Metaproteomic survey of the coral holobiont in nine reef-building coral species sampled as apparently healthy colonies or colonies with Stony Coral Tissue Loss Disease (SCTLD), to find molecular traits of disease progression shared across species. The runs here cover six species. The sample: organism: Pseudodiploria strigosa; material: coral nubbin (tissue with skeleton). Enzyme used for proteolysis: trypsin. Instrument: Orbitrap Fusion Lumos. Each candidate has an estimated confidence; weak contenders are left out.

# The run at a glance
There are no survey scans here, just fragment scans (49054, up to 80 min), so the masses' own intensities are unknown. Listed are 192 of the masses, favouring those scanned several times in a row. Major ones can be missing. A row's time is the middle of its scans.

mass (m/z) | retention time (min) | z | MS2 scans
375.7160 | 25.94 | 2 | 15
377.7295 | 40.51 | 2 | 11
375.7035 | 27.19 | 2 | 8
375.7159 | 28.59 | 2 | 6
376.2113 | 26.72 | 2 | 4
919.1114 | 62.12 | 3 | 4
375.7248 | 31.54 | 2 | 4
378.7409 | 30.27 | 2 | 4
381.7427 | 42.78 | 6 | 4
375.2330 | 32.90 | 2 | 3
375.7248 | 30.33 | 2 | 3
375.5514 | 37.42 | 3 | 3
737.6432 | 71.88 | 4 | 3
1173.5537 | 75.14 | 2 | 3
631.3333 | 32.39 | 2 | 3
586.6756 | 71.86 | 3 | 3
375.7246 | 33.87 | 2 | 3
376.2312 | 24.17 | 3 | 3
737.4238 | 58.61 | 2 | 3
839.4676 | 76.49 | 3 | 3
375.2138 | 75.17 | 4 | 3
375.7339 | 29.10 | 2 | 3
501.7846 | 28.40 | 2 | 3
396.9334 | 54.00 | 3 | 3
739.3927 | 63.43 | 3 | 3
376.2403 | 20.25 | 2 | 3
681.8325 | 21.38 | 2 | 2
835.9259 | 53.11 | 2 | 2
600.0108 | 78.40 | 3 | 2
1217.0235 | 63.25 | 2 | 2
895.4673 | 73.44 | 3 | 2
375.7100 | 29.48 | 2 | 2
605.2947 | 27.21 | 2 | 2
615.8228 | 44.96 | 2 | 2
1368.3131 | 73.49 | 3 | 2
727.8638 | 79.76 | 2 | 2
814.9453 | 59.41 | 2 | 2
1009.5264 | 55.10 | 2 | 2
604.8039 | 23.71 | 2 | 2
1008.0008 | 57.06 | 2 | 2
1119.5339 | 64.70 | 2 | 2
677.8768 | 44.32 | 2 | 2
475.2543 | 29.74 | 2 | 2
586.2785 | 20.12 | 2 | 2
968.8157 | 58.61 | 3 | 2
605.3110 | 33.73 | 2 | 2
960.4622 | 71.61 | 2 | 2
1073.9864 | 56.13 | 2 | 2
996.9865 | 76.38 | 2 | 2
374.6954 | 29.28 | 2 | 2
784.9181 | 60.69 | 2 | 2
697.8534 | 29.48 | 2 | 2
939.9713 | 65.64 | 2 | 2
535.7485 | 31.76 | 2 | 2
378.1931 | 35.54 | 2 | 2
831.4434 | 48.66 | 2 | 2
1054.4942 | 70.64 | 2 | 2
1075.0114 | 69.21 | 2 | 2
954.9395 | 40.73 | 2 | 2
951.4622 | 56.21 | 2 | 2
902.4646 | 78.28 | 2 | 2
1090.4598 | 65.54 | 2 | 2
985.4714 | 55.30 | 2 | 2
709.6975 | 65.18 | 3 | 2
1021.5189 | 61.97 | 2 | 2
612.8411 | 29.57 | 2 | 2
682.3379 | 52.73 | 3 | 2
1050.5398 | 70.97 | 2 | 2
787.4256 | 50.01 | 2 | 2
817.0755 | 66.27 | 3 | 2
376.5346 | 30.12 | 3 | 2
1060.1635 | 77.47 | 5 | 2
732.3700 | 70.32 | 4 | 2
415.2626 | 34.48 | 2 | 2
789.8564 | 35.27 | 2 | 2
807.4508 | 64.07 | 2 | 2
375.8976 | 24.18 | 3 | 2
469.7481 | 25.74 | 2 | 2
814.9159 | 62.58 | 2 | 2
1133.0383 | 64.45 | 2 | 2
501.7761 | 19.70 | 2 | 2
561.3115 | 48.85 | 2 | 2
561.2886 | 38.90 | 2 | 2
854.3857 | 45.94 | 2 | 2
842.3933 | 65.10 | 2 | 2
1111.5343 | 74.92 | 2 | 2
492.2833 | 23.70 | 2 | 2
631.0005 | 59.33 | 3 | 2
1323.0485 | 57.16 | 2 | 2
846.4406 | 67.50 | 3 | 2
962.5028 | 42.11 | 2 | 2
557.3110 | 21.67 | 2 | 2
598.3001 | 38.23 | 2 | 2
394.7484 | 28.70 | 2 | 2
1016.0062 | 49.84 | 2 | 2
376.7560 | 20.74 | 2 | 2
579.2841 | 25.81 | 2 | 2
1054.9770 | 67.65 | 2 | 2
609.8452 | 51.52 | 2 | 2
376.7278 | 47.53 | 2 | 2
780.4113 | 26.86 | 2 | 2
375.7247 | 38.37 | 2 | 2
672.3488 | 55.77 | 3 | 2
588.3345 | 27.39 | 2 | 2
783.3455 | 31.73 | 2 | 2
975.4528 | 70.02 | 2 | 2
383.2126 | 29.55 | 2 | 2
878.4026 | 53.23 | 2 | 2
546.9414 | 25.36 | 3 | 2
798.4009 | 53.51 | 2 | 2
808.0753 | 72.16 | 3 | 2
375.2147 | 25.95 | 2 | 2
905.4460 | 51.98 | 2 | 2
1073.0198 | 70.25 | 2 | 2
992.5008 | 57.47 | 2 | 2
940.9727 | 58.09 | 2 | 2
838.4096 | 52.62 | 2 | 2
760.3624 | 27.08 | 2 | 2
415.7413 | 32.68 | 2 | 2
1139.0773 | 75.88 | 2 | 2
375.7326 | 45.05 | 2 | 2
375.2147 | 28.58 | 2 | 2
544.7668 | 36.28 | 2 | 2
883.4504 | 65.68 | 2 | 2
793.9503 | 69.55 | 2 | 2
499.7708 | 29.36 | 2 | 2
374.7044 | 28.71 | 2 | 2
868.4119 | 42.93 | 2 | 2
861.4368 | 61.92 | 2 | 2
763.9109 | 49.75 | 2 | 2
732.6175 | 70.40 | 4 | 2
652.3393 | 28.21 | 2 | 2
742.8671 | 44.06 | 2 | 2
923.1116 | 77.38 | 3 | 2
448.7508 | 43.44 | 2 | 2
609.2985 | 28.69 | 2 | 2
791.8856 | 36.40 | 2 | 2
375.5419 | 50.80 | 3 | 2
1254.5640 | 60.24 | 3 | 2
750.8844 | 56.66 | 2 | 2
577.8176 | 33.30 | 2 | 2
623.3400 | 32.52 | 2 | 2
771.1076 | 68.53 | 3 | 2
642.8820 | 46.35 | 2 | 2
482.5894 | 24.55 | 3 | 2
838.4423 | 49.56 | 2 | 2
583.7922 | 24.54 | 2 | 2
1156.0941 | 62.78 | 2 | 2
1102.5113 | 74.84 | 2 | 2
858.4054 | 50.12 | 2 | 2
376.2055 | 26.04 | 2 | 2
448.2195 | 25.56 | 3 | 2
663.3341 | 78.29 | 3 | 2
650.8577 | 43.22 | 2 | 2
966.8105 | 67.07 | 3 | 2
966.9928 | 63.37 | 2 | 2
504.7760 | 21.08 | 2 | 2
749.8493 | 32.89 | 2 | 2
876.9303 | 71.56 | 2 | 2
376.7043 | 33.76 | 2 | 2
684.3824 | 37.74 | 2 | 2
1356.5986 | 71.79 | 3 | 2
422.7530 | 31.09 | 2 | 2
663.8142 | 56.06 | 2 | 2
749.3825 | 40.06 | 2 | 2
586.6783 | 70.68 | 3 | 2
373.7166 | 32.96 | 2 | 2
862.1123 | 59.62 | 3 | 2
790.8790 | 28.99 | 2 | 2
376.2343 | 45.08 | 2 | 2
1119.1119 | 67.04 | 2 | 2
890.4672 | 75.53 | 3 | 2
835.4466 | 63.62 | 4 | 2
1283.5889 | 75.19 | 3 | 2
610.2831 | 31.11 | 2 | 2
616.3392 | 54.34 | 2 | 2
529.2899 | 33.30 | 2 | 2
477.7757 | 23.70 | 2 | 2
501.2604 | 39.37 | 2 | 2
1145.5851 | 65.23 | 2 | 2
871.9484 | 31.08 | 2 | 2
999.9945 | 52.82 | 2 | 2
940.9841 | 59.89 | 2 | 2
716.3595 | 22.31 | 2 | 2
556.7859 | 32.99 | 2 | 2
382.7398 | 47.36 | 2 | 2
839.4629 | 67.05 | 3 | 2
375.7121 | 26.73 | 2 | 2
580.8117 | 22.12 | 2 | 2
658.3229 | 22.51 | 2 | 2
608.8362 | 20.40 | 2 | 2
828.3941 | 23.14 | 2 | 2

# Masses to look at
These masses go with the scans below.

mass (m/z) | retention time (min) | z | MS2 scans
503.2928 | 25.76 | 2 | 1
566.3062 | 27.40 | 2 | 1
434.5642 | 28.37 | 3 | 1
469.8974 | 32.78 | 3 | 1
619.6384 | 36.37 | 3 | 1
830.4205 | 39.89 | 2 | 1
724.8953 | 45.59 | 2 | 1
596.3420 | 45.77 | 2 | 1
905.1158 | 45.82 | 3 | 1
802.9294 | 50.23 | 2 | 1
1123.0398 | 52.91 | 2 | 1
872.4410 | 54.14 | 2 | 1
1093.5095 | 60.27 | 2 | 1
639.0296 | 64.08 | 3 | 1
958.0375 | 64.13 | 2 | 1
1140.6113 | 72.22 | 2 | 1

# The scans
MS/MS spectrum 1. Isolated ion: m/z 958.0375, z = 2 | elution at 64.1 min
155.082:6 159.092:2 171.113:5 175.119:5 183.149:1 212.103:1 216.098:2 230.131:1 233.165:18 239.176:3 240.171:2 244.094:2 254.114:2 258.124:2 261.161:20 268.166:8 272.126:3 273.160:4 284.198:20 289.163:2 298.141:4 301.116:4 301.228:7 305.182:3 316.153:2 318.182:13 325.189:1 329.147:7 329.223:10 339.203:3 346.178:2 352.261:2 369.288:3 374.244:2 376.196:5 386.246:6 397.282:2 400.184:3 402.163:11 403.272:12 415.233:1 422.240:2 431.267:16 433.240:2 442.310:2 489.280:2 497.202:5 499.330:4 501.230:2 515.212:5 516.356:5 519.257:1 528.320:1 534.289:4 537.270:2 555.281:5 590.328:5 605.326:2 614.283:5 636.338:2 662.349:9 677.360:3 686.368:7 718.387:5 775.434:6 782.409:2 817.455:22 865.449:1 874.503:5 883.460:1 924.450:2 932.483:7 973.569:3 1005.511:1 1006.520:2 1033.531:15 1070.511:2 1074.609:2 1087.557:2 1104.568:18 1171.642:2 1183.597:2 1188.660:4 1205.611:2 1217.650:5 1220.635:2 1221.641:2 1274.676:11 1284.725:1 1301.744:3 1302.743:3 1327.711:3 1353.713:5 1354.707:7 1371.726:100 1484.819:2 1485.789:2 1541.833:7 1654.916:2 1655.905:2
Peak identities: nothing assigned
Rank 1: none found

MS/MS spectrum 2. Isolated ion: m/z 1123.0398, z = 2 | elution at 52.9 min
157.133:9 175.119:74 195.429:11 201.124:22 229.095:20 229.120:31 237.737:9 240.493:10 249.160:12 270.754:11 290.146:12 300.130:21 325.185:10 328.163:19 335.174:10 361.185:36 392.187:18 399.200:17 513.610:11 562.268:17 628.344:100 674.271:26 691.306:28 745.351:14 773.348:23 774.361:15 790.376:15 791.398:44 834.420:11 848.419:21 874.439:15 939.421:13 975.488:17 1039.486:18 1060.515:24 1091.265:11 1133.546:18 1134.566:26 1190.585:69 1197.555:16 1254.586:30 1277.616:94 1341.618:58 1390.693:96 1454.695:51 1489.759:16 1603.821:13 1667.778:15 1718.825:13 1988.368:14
Peak identities:
175.12  y1
290.15  y2
361.19  y3
628.34  y6
791.40  y7
1039.49  y9
1197.56  y11
1254.59  y12
1341.62  y13
1454.70  y14
1667.78  y16
834.42  y16++
229.12  b2
392.19  b3
691.31  b6
790.38  b7
874.44  y8-CH4SO
975.49  y9-CH4SO
562.27  y10-NH3++
1190.59  y12-CH4SO
1277.62  y13-CH4SO
1390.69  y14-CH4SO
1489.76  y15-CH4SO
1603.82  y16-CH4SO
674.27  b6-NH3
773.35  b7-NH3
201.12  a2
229.10  internal NN
300.13  internal ANN
328.16  internal NNV
399.20  internal ANNV
Rank 1: DLYANNVLSGGTTM[Oxidation]YPGIADR selected as M+1 - 90%

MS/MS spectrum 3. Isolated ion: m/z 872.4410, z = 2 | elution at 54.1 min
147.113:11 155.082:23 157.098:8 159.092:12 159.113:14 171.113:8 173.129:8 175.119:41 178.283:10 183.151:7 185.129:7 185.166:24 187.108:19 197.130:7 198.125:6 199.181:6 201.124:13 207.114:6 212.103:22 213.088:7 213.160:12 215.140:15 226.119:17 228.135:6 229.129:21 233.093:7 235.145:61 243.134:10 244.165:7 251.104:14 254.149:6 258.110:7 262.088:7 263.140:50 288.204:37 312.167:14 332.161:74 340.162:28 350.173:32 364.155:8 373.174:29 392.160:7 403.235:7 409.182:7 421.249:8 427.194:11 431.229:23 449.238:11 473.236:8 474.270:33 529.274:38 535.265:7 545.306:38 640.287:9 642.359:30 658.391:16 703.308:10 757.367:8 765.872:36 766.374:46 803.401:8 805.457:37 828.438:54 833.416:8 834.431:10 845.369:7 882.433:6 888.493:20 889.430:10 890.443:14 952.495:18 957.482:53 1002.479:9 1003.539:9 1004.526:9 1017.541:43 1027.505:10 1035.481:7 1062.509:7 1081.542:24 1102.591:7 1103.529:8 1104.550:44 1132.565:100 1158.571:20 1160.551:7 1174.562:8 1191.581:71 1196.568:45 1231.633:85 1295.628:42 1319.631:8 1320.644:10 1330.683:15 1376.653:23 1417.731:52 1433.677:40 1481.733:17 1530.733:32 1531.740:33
Peak identities:
175.12  y1
288.20  y2
474.27  y4
545.31  y5
658.39  y6
805.46  y7
403.24  y7++
952.50  y8
1081.54  y9
1196.57  y10
1295.63  y11
1481.73  y13
263.14  b2
350.17  b3
449.24  b4
888.49  y8-CH4SO
1017.54  y9-CH4SO
1132.57  y10-CH4SO
1231.63  y11-CH4SO
1417.73  y13-CH4SO
332.16  b3-H2O
431.23  b4-H2O
235.15  a2
421.25  a4
258.11  internal AGE
Rank 1: VYSVVDEM[Oxidation]FLAGEIR - 99%

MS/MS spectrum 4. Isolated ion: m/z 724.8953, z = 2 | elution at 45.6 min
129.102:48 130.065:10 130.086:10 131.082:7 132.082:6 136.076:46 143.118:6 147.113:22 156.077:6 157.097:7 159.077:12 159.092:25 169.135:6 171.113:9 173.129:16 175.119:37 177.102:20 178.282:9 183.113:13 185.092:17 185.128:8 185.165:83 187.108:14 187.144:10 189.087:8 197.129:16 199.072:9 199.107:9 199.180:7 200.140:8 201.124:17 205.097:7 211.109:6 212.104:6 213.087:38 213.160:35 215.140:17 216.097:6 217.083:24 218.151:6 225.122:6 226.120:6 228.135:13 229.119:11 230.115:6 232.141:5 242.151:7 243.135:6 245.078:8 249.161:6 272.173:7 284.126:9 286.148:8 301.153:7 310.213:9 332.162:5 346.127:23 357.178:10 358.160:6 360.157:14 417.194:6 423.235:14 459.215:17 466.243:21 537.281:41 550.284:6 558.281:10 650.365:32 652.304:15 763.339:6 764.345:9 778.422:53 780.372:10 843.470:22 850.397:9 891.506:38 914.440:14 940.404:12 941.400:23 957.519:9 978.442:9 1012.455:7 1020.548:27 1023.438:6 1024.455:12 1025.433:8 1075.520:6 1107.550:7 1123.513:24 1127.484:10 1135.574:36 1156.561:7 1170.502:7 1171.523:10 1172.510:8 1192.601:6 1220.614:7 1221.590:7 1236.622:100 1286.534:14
Peak identities:
175.12  y1
466.24  y3
537.28  y4
650.37  y5
778.42  y6
891.51  y7
1020.55  y8
1135.57  y9
1236.62  y10
213.16  b2
558.28  b5
286.15  y2-NH3
185.17  a2
346.13  internal TDE
358.16  internal DEL
136.08  Imm-Y
Rank 1: VITDELQIAYQR - 99%

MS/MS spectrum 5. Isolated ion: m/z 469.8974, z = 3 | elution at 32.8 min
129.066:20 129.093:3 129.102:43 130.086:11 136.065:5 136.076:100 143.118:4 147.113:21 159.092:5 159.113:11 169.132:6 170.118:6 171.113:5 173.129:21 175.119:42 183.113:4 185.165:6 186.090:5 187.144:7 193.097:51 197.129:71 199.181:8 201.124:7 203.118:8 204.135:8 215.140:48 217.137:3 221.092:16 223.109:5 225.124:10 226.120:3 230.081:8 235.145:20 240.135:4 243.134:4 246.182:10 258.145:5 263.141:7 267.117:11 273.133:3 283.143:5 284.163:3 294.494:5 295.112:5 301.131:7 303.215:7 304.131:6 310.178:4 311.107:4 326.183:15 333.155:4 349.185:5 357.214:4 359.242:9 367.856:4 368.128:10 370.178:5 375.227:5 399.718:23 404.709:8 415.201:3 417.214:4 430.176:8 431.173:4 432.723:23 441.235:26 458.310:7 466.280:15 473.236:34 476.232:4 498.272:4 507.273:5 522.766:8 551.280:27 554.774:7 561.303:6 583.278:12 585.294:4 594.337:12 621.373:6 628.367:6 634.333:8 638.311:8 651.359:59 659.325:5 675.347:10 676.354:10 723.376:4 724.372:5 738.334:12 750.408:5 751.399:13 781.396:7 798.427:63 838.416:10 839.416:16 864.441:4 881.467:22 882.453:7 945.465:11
Peak identities: nothing assigned
Rank 1: none found

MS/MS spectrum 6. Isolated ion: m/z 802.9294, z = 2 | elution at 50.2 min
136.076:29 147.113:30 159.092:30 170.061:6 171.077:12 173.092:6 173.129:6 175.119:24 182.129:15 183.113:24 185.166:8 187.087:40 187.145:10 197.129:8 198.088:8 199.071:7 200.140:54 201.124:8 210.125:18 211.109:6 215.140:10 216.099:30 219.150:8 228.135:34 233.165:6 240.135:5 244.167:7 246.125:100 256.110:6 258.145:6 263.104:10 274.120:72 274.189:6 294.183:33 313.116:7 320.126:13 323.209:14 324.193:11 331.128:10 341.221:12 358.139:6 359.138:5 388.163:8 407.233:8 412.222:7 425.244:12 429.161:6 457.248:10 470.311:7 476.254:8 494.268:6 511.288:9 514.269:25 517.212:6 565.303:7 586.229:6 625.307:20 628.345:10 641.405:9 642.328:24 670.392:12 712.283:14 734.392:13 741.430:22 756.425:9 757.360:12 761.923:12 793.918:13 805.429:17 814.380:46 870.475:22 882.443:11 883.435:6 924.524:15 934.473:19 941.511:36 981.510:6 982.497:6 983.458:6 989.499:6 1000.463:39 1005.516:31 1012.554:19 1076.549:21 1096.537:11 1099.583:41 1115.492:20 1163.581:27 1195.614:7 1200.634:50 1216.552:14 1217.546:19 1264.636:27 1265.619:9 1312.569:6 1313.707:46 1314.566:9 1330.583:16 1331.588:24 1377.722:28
Peak identities:
175.12  y1
274.19  y2
734.39  y6
805.43  y7
934.47  y8
1005.52  y9
1076.55  y10
1163.58  y11
228.14  b2
341.22  b3
470.31  y4-CH4SO
670.39  y6-CH4SO
741.43  y7-CH4SO
870.48  y8-CH4SO
941.51  y9-CH4SO
1012.55  y10-CH4SO
1099.58  y11-CH4SO
210.13  b2-H2O
211.11  b2-NH3
323.21  b3-H2O
324.19  b3-NH3
200.14  a2
Rank 1: QVLVSAAEAAEM[Oxidation]IVR selected as M+2 - 99%

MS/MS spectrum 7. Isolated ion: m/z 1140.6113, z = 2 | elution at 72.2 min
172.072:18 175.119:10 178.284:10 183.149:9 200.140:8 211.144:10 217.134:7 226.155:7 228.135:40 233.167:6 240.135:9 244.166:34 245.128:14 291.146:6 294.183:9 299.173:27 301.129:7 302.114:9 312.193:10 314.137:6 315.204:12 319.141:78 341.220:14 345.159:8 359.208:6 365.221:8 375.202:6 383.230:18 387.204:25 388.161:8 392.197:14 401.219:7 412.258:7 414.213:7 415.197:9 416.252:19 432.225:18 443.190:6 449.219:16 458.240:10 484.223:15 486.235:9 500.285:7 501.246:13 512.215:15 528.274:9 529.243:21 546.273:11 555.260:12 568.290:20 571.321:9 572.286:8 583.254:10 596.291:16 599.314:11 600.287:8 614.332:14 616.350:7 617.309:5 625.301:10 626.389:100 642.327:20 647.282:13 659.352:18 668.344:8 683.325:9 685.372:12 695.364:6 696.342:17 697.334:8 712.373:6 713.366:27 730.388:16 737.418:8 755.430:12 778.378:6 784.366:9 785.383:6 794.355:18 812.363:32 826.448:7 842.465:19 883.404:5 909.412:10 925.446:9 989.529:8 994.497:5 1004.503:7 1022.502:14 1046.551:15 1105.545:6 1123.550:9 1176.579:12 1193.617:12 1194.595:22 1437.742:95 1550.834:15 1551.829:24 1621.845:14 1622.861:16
Peak identities: nothing assigned
Rank 1: unassigned

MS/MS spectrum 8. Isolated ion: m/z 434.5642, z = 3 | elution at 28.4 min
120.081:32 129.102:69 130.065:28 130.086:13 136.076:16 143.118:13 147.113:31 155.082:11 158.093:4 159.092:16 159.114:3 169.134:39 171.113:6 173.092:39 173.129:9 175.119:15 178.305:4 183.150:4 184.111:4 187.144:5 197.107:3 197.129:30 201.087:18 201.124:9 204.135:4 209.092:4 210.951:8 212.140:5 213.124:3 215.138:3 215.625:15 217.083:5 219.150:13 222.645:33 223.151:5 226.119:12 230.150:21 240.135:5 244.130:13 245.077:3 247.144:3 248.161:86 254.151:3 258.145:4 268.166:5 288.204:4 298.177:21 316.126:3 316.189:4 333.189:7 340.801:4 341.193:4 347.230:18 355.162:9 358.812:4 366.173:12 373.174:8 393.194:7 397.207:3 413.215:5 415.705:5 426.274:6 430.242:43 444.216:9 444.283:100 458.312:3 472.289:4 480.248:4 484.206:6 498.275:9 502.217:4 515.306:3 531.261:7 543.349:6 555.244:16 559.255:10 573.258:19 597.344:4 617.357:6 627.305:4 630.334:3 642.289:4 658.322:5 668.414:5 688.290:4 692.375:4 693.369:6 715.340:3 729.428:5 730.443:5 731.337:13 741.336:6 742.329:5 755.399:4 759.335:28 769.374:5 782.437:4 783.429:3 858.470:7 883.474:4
Peak identities: nothing assigned
Rank 1: no confident match

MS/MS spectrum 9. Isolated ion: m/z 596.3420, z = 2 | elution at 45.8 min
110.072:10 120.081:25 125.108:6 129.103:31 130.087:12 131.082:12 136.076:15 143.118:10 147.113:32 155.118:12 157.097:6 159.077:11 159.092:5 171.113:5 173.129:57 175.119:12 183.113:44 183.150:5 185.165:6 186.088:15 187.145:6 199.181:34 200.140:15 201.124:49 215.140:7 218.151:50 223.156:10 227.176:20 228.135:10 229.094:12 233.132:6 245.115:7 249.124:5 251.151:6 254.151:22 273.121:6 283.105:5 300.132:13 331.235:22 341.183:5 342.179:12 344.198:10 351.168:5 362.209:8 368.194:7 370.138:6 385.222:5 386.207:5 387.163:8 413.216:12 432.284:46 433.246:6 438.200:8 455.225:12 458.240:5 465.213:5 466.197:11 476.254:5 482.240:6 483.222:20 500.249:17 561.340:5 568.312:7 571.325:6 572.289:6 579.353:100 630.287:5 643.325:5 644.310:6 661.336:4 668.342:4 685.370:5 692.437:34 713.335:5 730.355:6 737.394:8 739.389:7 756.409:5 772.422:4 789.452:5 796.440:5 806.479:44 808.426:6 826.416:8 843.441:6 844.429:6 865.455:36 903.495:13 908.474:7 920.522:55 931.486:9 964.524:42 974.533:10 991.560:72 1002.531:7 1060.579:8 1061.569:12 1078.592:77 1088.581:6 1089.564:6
Peak identities:
147.11  y1
218.15  y2
331.24  y3
432.28  y4
579.35  y5
692.44  y6
806.48  y7
920.52  y8
991.56  y9
1078.59  y10
201.12  b2
386.21  b4
500.25  b5
974.53  b9
129.10  y1-H2O
130.09  y1-NH3
200.14  y2-H2O
561.34  y5-H2O
789.45  y7-NH3
903.50  y8-NH3
1060.58  y10-H2O
1061.57  y10-NH3
183.11  b2-H2O
254.15  b3-H2O
368.19  b4-H2O
482.24  b5-H2O
483.22  b5-NH3
843.44  b8-H2O
844.43  b8-NH3
173.13  a2
131.08  internal SA-CO
159.08  internal SA
186.09  internal AN
187.15  internal TI-CO
215.14  internal TI
228.14  internal NI
229.09  internal NN
249.12  internal FT
273.12  internal SAN
300.13  internal ANN
342.18  internal NNI
344.20  internal IFT-H2O
362.21  internal IFT
387.16  internal SANN
413.22  internal ANNI
433.25  internal FTIA
476.25  internal NIFT
120.08  Imm-F
Rank 1: LSANNIFTIAK - 99%

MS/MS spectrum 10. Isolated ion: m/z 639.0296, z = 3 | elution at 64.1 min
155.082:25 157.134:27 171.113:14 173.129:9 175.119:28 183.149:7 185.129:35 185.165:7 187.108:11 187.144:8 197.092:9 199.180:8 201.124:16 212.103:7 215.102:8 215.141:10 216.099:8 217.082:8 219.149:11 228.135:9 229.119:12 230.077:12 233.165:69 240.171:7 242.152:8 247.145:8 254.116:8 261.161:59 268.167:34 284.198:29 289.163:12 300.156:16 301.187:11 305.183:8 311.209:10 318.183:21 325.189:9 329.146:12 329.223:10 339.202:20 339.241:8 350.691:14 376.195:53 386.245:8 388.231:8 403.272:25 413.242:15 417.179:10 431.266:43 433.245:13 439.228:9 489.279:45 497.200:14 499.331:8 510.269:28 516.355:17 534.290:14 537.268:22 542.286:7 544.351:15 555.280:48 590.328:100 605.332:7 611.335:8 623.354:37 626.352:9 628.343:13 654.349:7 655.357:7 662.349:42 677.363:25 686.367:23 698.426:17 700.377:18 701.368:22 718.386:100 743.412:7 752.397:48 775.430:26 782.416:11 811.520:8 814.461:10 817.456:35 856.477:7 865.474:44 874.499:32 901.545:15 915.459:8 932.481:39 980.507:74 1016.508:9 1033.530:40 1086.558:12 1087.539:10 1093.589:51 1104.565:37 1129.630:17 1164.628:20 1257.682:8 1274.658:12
Peak identities: nothing assigned
Rank 1: not identified

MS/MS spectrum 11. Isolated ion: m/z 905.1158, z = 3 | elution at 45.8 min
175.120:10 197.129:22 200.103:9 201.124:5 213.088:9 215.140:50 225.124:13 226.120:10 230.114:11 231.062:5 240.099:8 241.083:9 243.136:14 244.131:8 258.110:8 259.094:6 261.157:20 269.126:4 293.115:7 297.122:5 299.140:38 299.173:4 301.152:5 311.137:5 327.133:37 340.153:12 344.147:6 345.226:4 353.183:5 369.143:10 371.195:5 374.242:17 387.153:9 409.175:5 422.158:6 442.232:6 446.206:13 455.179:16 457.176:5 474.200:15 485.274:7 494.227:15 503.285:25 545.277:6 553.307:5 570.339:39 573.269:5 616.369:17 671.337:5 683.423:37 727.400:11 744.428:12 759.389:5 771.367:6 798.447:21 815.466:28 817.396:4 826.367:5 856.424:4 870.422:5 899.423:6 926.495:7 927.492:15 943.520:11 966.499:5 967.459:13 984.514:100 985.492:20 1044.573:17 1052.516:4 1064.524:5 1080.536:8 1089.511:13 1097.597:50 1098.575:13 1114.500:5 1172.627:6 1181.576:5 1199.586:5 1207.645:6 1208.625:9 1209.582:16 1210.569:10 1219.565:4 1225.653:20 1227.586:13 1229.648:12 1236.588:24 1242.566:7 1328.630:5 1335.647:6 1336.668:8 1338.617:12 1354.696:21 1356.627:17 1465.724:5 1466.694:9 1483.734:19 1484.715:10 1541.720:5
Peak identities: nothing assigned
Rank 1: none found

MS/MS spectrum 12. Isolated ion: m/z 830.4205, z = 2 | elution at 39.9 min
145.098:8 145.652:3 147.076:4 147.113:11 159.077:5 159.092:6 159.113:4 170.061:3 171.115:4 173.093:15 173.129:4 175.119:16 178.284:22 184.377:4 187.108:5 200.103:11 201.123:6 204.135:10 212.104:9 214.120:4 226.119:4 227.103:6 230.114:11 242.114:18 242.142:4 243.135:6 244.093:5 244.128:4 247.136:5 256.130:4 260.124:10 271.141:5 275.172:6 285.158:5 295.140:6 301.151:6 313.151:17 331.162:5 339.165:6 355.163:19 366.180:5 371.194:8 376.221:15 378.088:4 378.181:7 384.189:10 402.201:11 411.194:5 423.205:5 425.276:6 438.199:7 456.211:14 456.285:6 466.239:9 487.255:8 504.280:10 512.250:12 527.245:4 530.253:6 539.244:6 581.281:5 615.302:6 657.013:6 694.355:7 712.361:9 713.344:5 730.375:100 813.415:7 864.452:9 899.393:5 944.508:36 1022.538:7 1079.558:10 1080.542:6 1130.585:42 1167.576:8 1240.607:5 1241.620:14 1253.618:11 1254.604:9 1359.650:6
Peak identities:
147.11  y1
204.14  y2
275.17  y3
376.22  y4
504.28  y5
730.38  y7
944.51  y9
1130.59  y10
173.09  b2
260.12  b3
331.16  b4
402.20  b5
530.25  b6
187.11  y2-NH3
487.26  y5-NH3
712.36  y7-H2O
713.34  y7-NH3
813.42  y8-H2O
1241.62  y11-NH3
242.11  b3-H2O
313.15  b4-H2O
384.19  b5-H2O
512.25  b6-H2O
145.10  a2
159.08  internal AS
200.10  internal AQ
212.10  internal QT-H2O
227.10  internal PE
230.11  internal QT
271.14  internal AAQ
301.15  internal QTA
355.16  internal PEQ
456.21  internal TPEQ
527.25  internal PEQTA
159.09  Imm-W
Rank 1: TASAAQWLTPEQTAGK - 99%

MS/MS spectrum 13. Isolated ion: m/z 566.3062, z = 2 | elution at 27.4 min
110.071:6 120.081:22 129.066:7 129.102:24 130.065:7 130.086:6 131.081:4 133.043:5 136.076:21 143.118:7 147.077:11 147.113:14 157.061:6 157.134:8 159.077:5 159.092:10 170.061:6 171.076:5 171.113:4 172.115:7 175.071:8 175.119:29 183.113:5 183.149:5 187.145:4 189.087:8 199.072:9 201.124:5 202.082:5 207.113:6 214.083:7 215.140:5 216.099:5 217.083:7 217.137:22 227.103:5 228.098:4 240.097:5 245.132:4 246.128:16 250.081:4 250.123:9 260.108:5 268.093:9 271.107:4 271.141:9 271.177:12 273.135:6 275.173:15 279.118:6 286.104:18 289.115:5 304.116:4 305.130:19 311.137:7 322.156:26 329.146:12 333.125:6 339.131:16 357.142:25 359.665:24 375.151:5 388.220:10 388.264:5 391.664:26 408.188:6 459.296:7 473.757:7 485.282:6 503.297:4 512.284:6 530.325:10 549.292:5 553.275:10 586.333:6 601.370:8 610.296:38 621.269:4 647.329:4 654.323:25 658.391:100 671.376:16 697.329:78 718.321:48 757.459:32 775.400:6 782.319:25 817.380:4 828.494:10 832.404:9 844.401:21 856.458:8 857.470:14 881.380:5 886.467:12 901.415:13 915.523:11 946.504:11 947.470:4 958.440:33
Peak identities:
147.11  y1
275.17  y3
459.30  y5
530.33  y6
601.37  y7
658.39  y8
757.46  y9
828.49  y10
915.52  y11
217.08  b2
304.12  b3
375.15  b4
129.10  y1-H2O
130.09  y1-NH3
201.12  y2-NH3
199.07  b2-H2O
286.10  b3-H2O
357.14  b4-H2O
189.09  a2
271.14  internal GAAA
Rank 1: ESSAVGAAALGAK - 99%

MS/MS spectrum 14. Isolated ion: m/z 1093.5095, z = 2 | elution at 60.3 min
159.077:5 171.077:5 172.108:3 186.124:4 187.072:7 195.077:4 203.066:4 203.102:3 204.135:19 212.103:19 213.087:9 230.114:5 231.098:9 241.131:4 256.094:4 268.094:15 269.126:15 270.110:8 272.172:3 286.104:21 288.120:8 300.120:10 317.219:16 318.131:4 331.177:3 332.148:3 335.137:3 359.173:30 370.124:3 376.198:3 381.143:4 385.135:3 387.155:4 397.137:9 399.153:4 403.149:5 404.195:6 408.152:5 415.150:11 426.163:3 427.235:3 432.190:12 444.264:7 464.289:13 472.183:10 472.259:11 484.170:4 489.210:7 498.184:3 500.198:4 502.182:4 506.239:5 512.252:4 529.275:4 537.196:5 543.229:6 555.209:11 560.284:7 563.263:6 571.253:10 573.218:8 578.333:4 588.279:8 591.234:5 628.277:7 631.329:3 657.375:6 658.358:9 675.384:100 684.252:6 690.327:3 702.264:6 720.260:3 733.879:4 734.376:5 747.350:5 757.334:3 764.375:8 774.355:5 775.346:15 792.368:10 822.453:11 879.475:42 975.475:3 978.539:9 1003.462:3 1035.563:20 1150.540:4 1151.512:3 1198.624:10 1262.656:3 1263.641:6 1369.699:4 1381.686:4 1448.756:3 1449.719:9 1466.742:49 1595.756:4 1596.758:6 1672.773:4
Peak identities:
204.14  y2
317.22  y3
464.29  y4
578.33  y5
675.38  y6
822.45  y7
879.48  y8
978.54  y9
1035.56  y10
1198.62  y11
1369.70  y13
1466.74  y14
733.88  y14++
203.07  b2
591.23  b6
720.26  b7
186.12  y2-H2O
658.36  y6-NH3
1449.72  y14-NH3
286.10  b3-H2O
415.15  b4-H2O
502.18  b5-H2O
573.22  b6-H2O
702.26  b7-H2O
159.08  internal SA
203.10  internal TE-CO
212.10  internal PN
213.09  internal TE-H2O
231.10  internal TE
269.13  internal PGN
270.11  internal ESA-H2O
288.12  internal ESA
300.12  internal STE-H2O
318.13  internal STE
335.14  internal GNY
359.17  internal FPN
432.19  internal PGNY
472.26  internal PNFL
489.21  internal PGNYG
506.24  internal FPNF
529.28  internal PNFLG
588.28  internal PGNYGV
734.38  y14++ M+1
Rank 1: DSTESAEPGNYGVGFPNFLGK - 99%

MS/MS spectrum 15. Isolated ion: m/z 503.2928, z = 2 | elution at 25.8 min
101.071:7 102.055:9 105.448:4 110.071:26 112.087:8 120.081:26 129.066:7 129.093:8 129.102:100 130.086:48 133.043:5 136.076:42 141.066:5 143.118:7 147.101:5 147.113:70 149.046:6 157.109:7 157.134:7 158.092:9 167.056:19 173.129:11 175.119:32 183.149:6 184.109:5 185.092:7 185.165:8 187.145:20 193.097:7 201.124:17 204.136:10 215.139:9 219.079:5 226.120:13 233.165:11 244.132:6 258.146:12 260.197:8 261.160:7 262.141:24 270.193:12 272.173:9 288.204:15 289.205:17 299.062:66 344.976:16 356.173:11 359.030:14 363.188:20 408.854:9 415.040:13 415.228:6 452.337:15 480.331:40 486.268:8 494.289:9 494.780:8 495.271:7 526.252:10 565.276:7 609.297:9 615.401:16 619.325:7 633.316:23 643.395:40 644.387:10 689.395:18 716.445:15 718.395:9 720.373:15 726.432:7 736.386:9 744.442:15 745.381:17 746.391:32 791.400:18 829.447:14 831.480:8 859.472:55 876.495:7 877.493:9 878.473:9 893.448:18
Peak identities:
147.11  y1
262.14  y2
363.19  y3
526.25  y4
736.39  y6
270.19  b2
480.33  b4
643.40  b5
744.44  b6
859.47  b7
129.10  y1-H2O
130.09  y1-NH3
244.13  y2-H2O
726.43  b6-H2O
452.34  a4
615.40  a5
716.45  a6
831.48  a7
494.29  precursor-H2O++
494.78  precursor-NH3++
112.09  Imm-R-NH3
136.08  Imm-Y
Rank 1: RIPIYTDK - 98%

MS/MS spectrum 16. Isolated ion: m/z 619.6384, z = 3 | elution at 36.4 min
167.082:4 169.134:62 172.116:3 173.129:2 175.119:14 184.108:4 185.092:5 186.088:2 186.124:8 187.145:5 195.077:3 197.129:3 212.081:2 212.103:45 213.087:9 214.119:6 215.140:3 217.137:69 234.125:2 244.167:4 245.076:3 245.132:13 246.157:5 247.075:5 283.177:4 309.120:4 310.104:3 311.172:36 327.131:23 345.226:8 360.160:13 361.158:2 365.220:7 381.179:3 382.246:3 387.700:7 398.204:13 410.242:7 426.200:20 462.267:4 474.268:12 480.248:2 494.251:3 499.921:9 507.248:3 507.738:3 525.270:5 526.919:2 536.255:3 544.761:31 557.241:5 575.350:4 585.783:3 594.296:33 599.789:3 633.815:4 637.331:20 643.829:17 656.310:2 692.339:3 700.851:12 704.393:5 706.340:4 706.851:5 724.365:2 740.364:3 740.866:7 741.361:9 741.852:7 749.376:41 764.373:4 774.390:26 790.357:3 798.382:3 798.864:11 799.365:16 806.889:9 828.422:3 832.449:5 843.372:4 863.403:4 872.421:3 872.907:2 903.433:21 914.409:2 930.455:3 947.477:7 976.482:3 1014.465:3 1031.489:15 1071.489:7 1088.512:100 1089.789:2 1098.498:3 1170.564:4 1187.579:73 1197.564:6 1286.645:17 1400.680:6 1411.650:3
Peak identities:
175.12  y1
246.16  y2
345.23  y3
474.27  y4
637.33  y5
774.39  y6
387.70  y6++
903.43  y7
1031.49  y8
1088.51  y9
544.76  y9++
1187.58  y10
594.30  y10++
1286.65  y11
643.83  y11++
1400.68  y12
700.85  y12++
749.38  y13++
499.92  y13+++
806.89  y14++
245.13  b2
360.16  b3
1014.47  y8-NH3
507.25  y8-H2O++
507.74  y8-NH3++
1071.49  y9-NH3
1170.56  y10-NH3
585.78  y10-NH3++
692.34  y12-NH3++
740.36  y13-H2O++
740.87  y13-NH3++
798.38  y14-NH3++
863.40  y15-H2O++
217.14  a2
184.11  internal PN-CO
185.09  internal DP-CO
186.09  internal GQ
186.12  internal NV-CO
212.10  internal PN
213.09  internal DP
214.12  internal NV
247.08  internal MD
311.17  internal PNV
327.13  internal DPN
410.24  internal PNVV
426.20  internal DPNV
Rank 1: IMDPNVVGQEHYEVAR - 99%

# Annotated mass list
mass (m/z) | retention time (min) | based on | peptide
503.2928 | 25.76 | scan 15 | RIPIYTDK
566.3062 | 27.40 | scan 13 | ESSAVGAAALGAK
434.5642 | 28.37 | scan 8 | unassigned
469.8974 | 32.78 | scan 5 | unassigned
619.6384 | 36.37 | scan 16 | IMDPNVVGQEHYEVAR
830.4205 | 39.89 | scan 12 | TASAAQWLTPEQTAGK
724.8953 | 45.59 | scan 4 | VITDELQIAYQR
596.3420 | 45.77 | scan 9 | LSANNIFTIAK
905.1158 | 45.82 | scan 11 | unassigned
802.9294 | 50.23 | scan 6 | QVLVSAAEAAEM[Oxidation]IVR selected as M+2
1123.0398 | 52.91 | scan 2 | DLYANNVLSGGTTM[Oxidation]YPGIADR selected as M+1
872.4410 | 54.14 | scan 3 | VYSVVDEM[Oxidation]FLAGEIR
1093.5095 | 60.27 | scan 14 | DSTESAEPGNYGVGFPNFLGK
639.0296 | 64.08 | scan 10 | unassigned
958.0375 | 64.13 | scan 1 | unassigned
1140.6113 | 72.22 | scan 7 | unassigned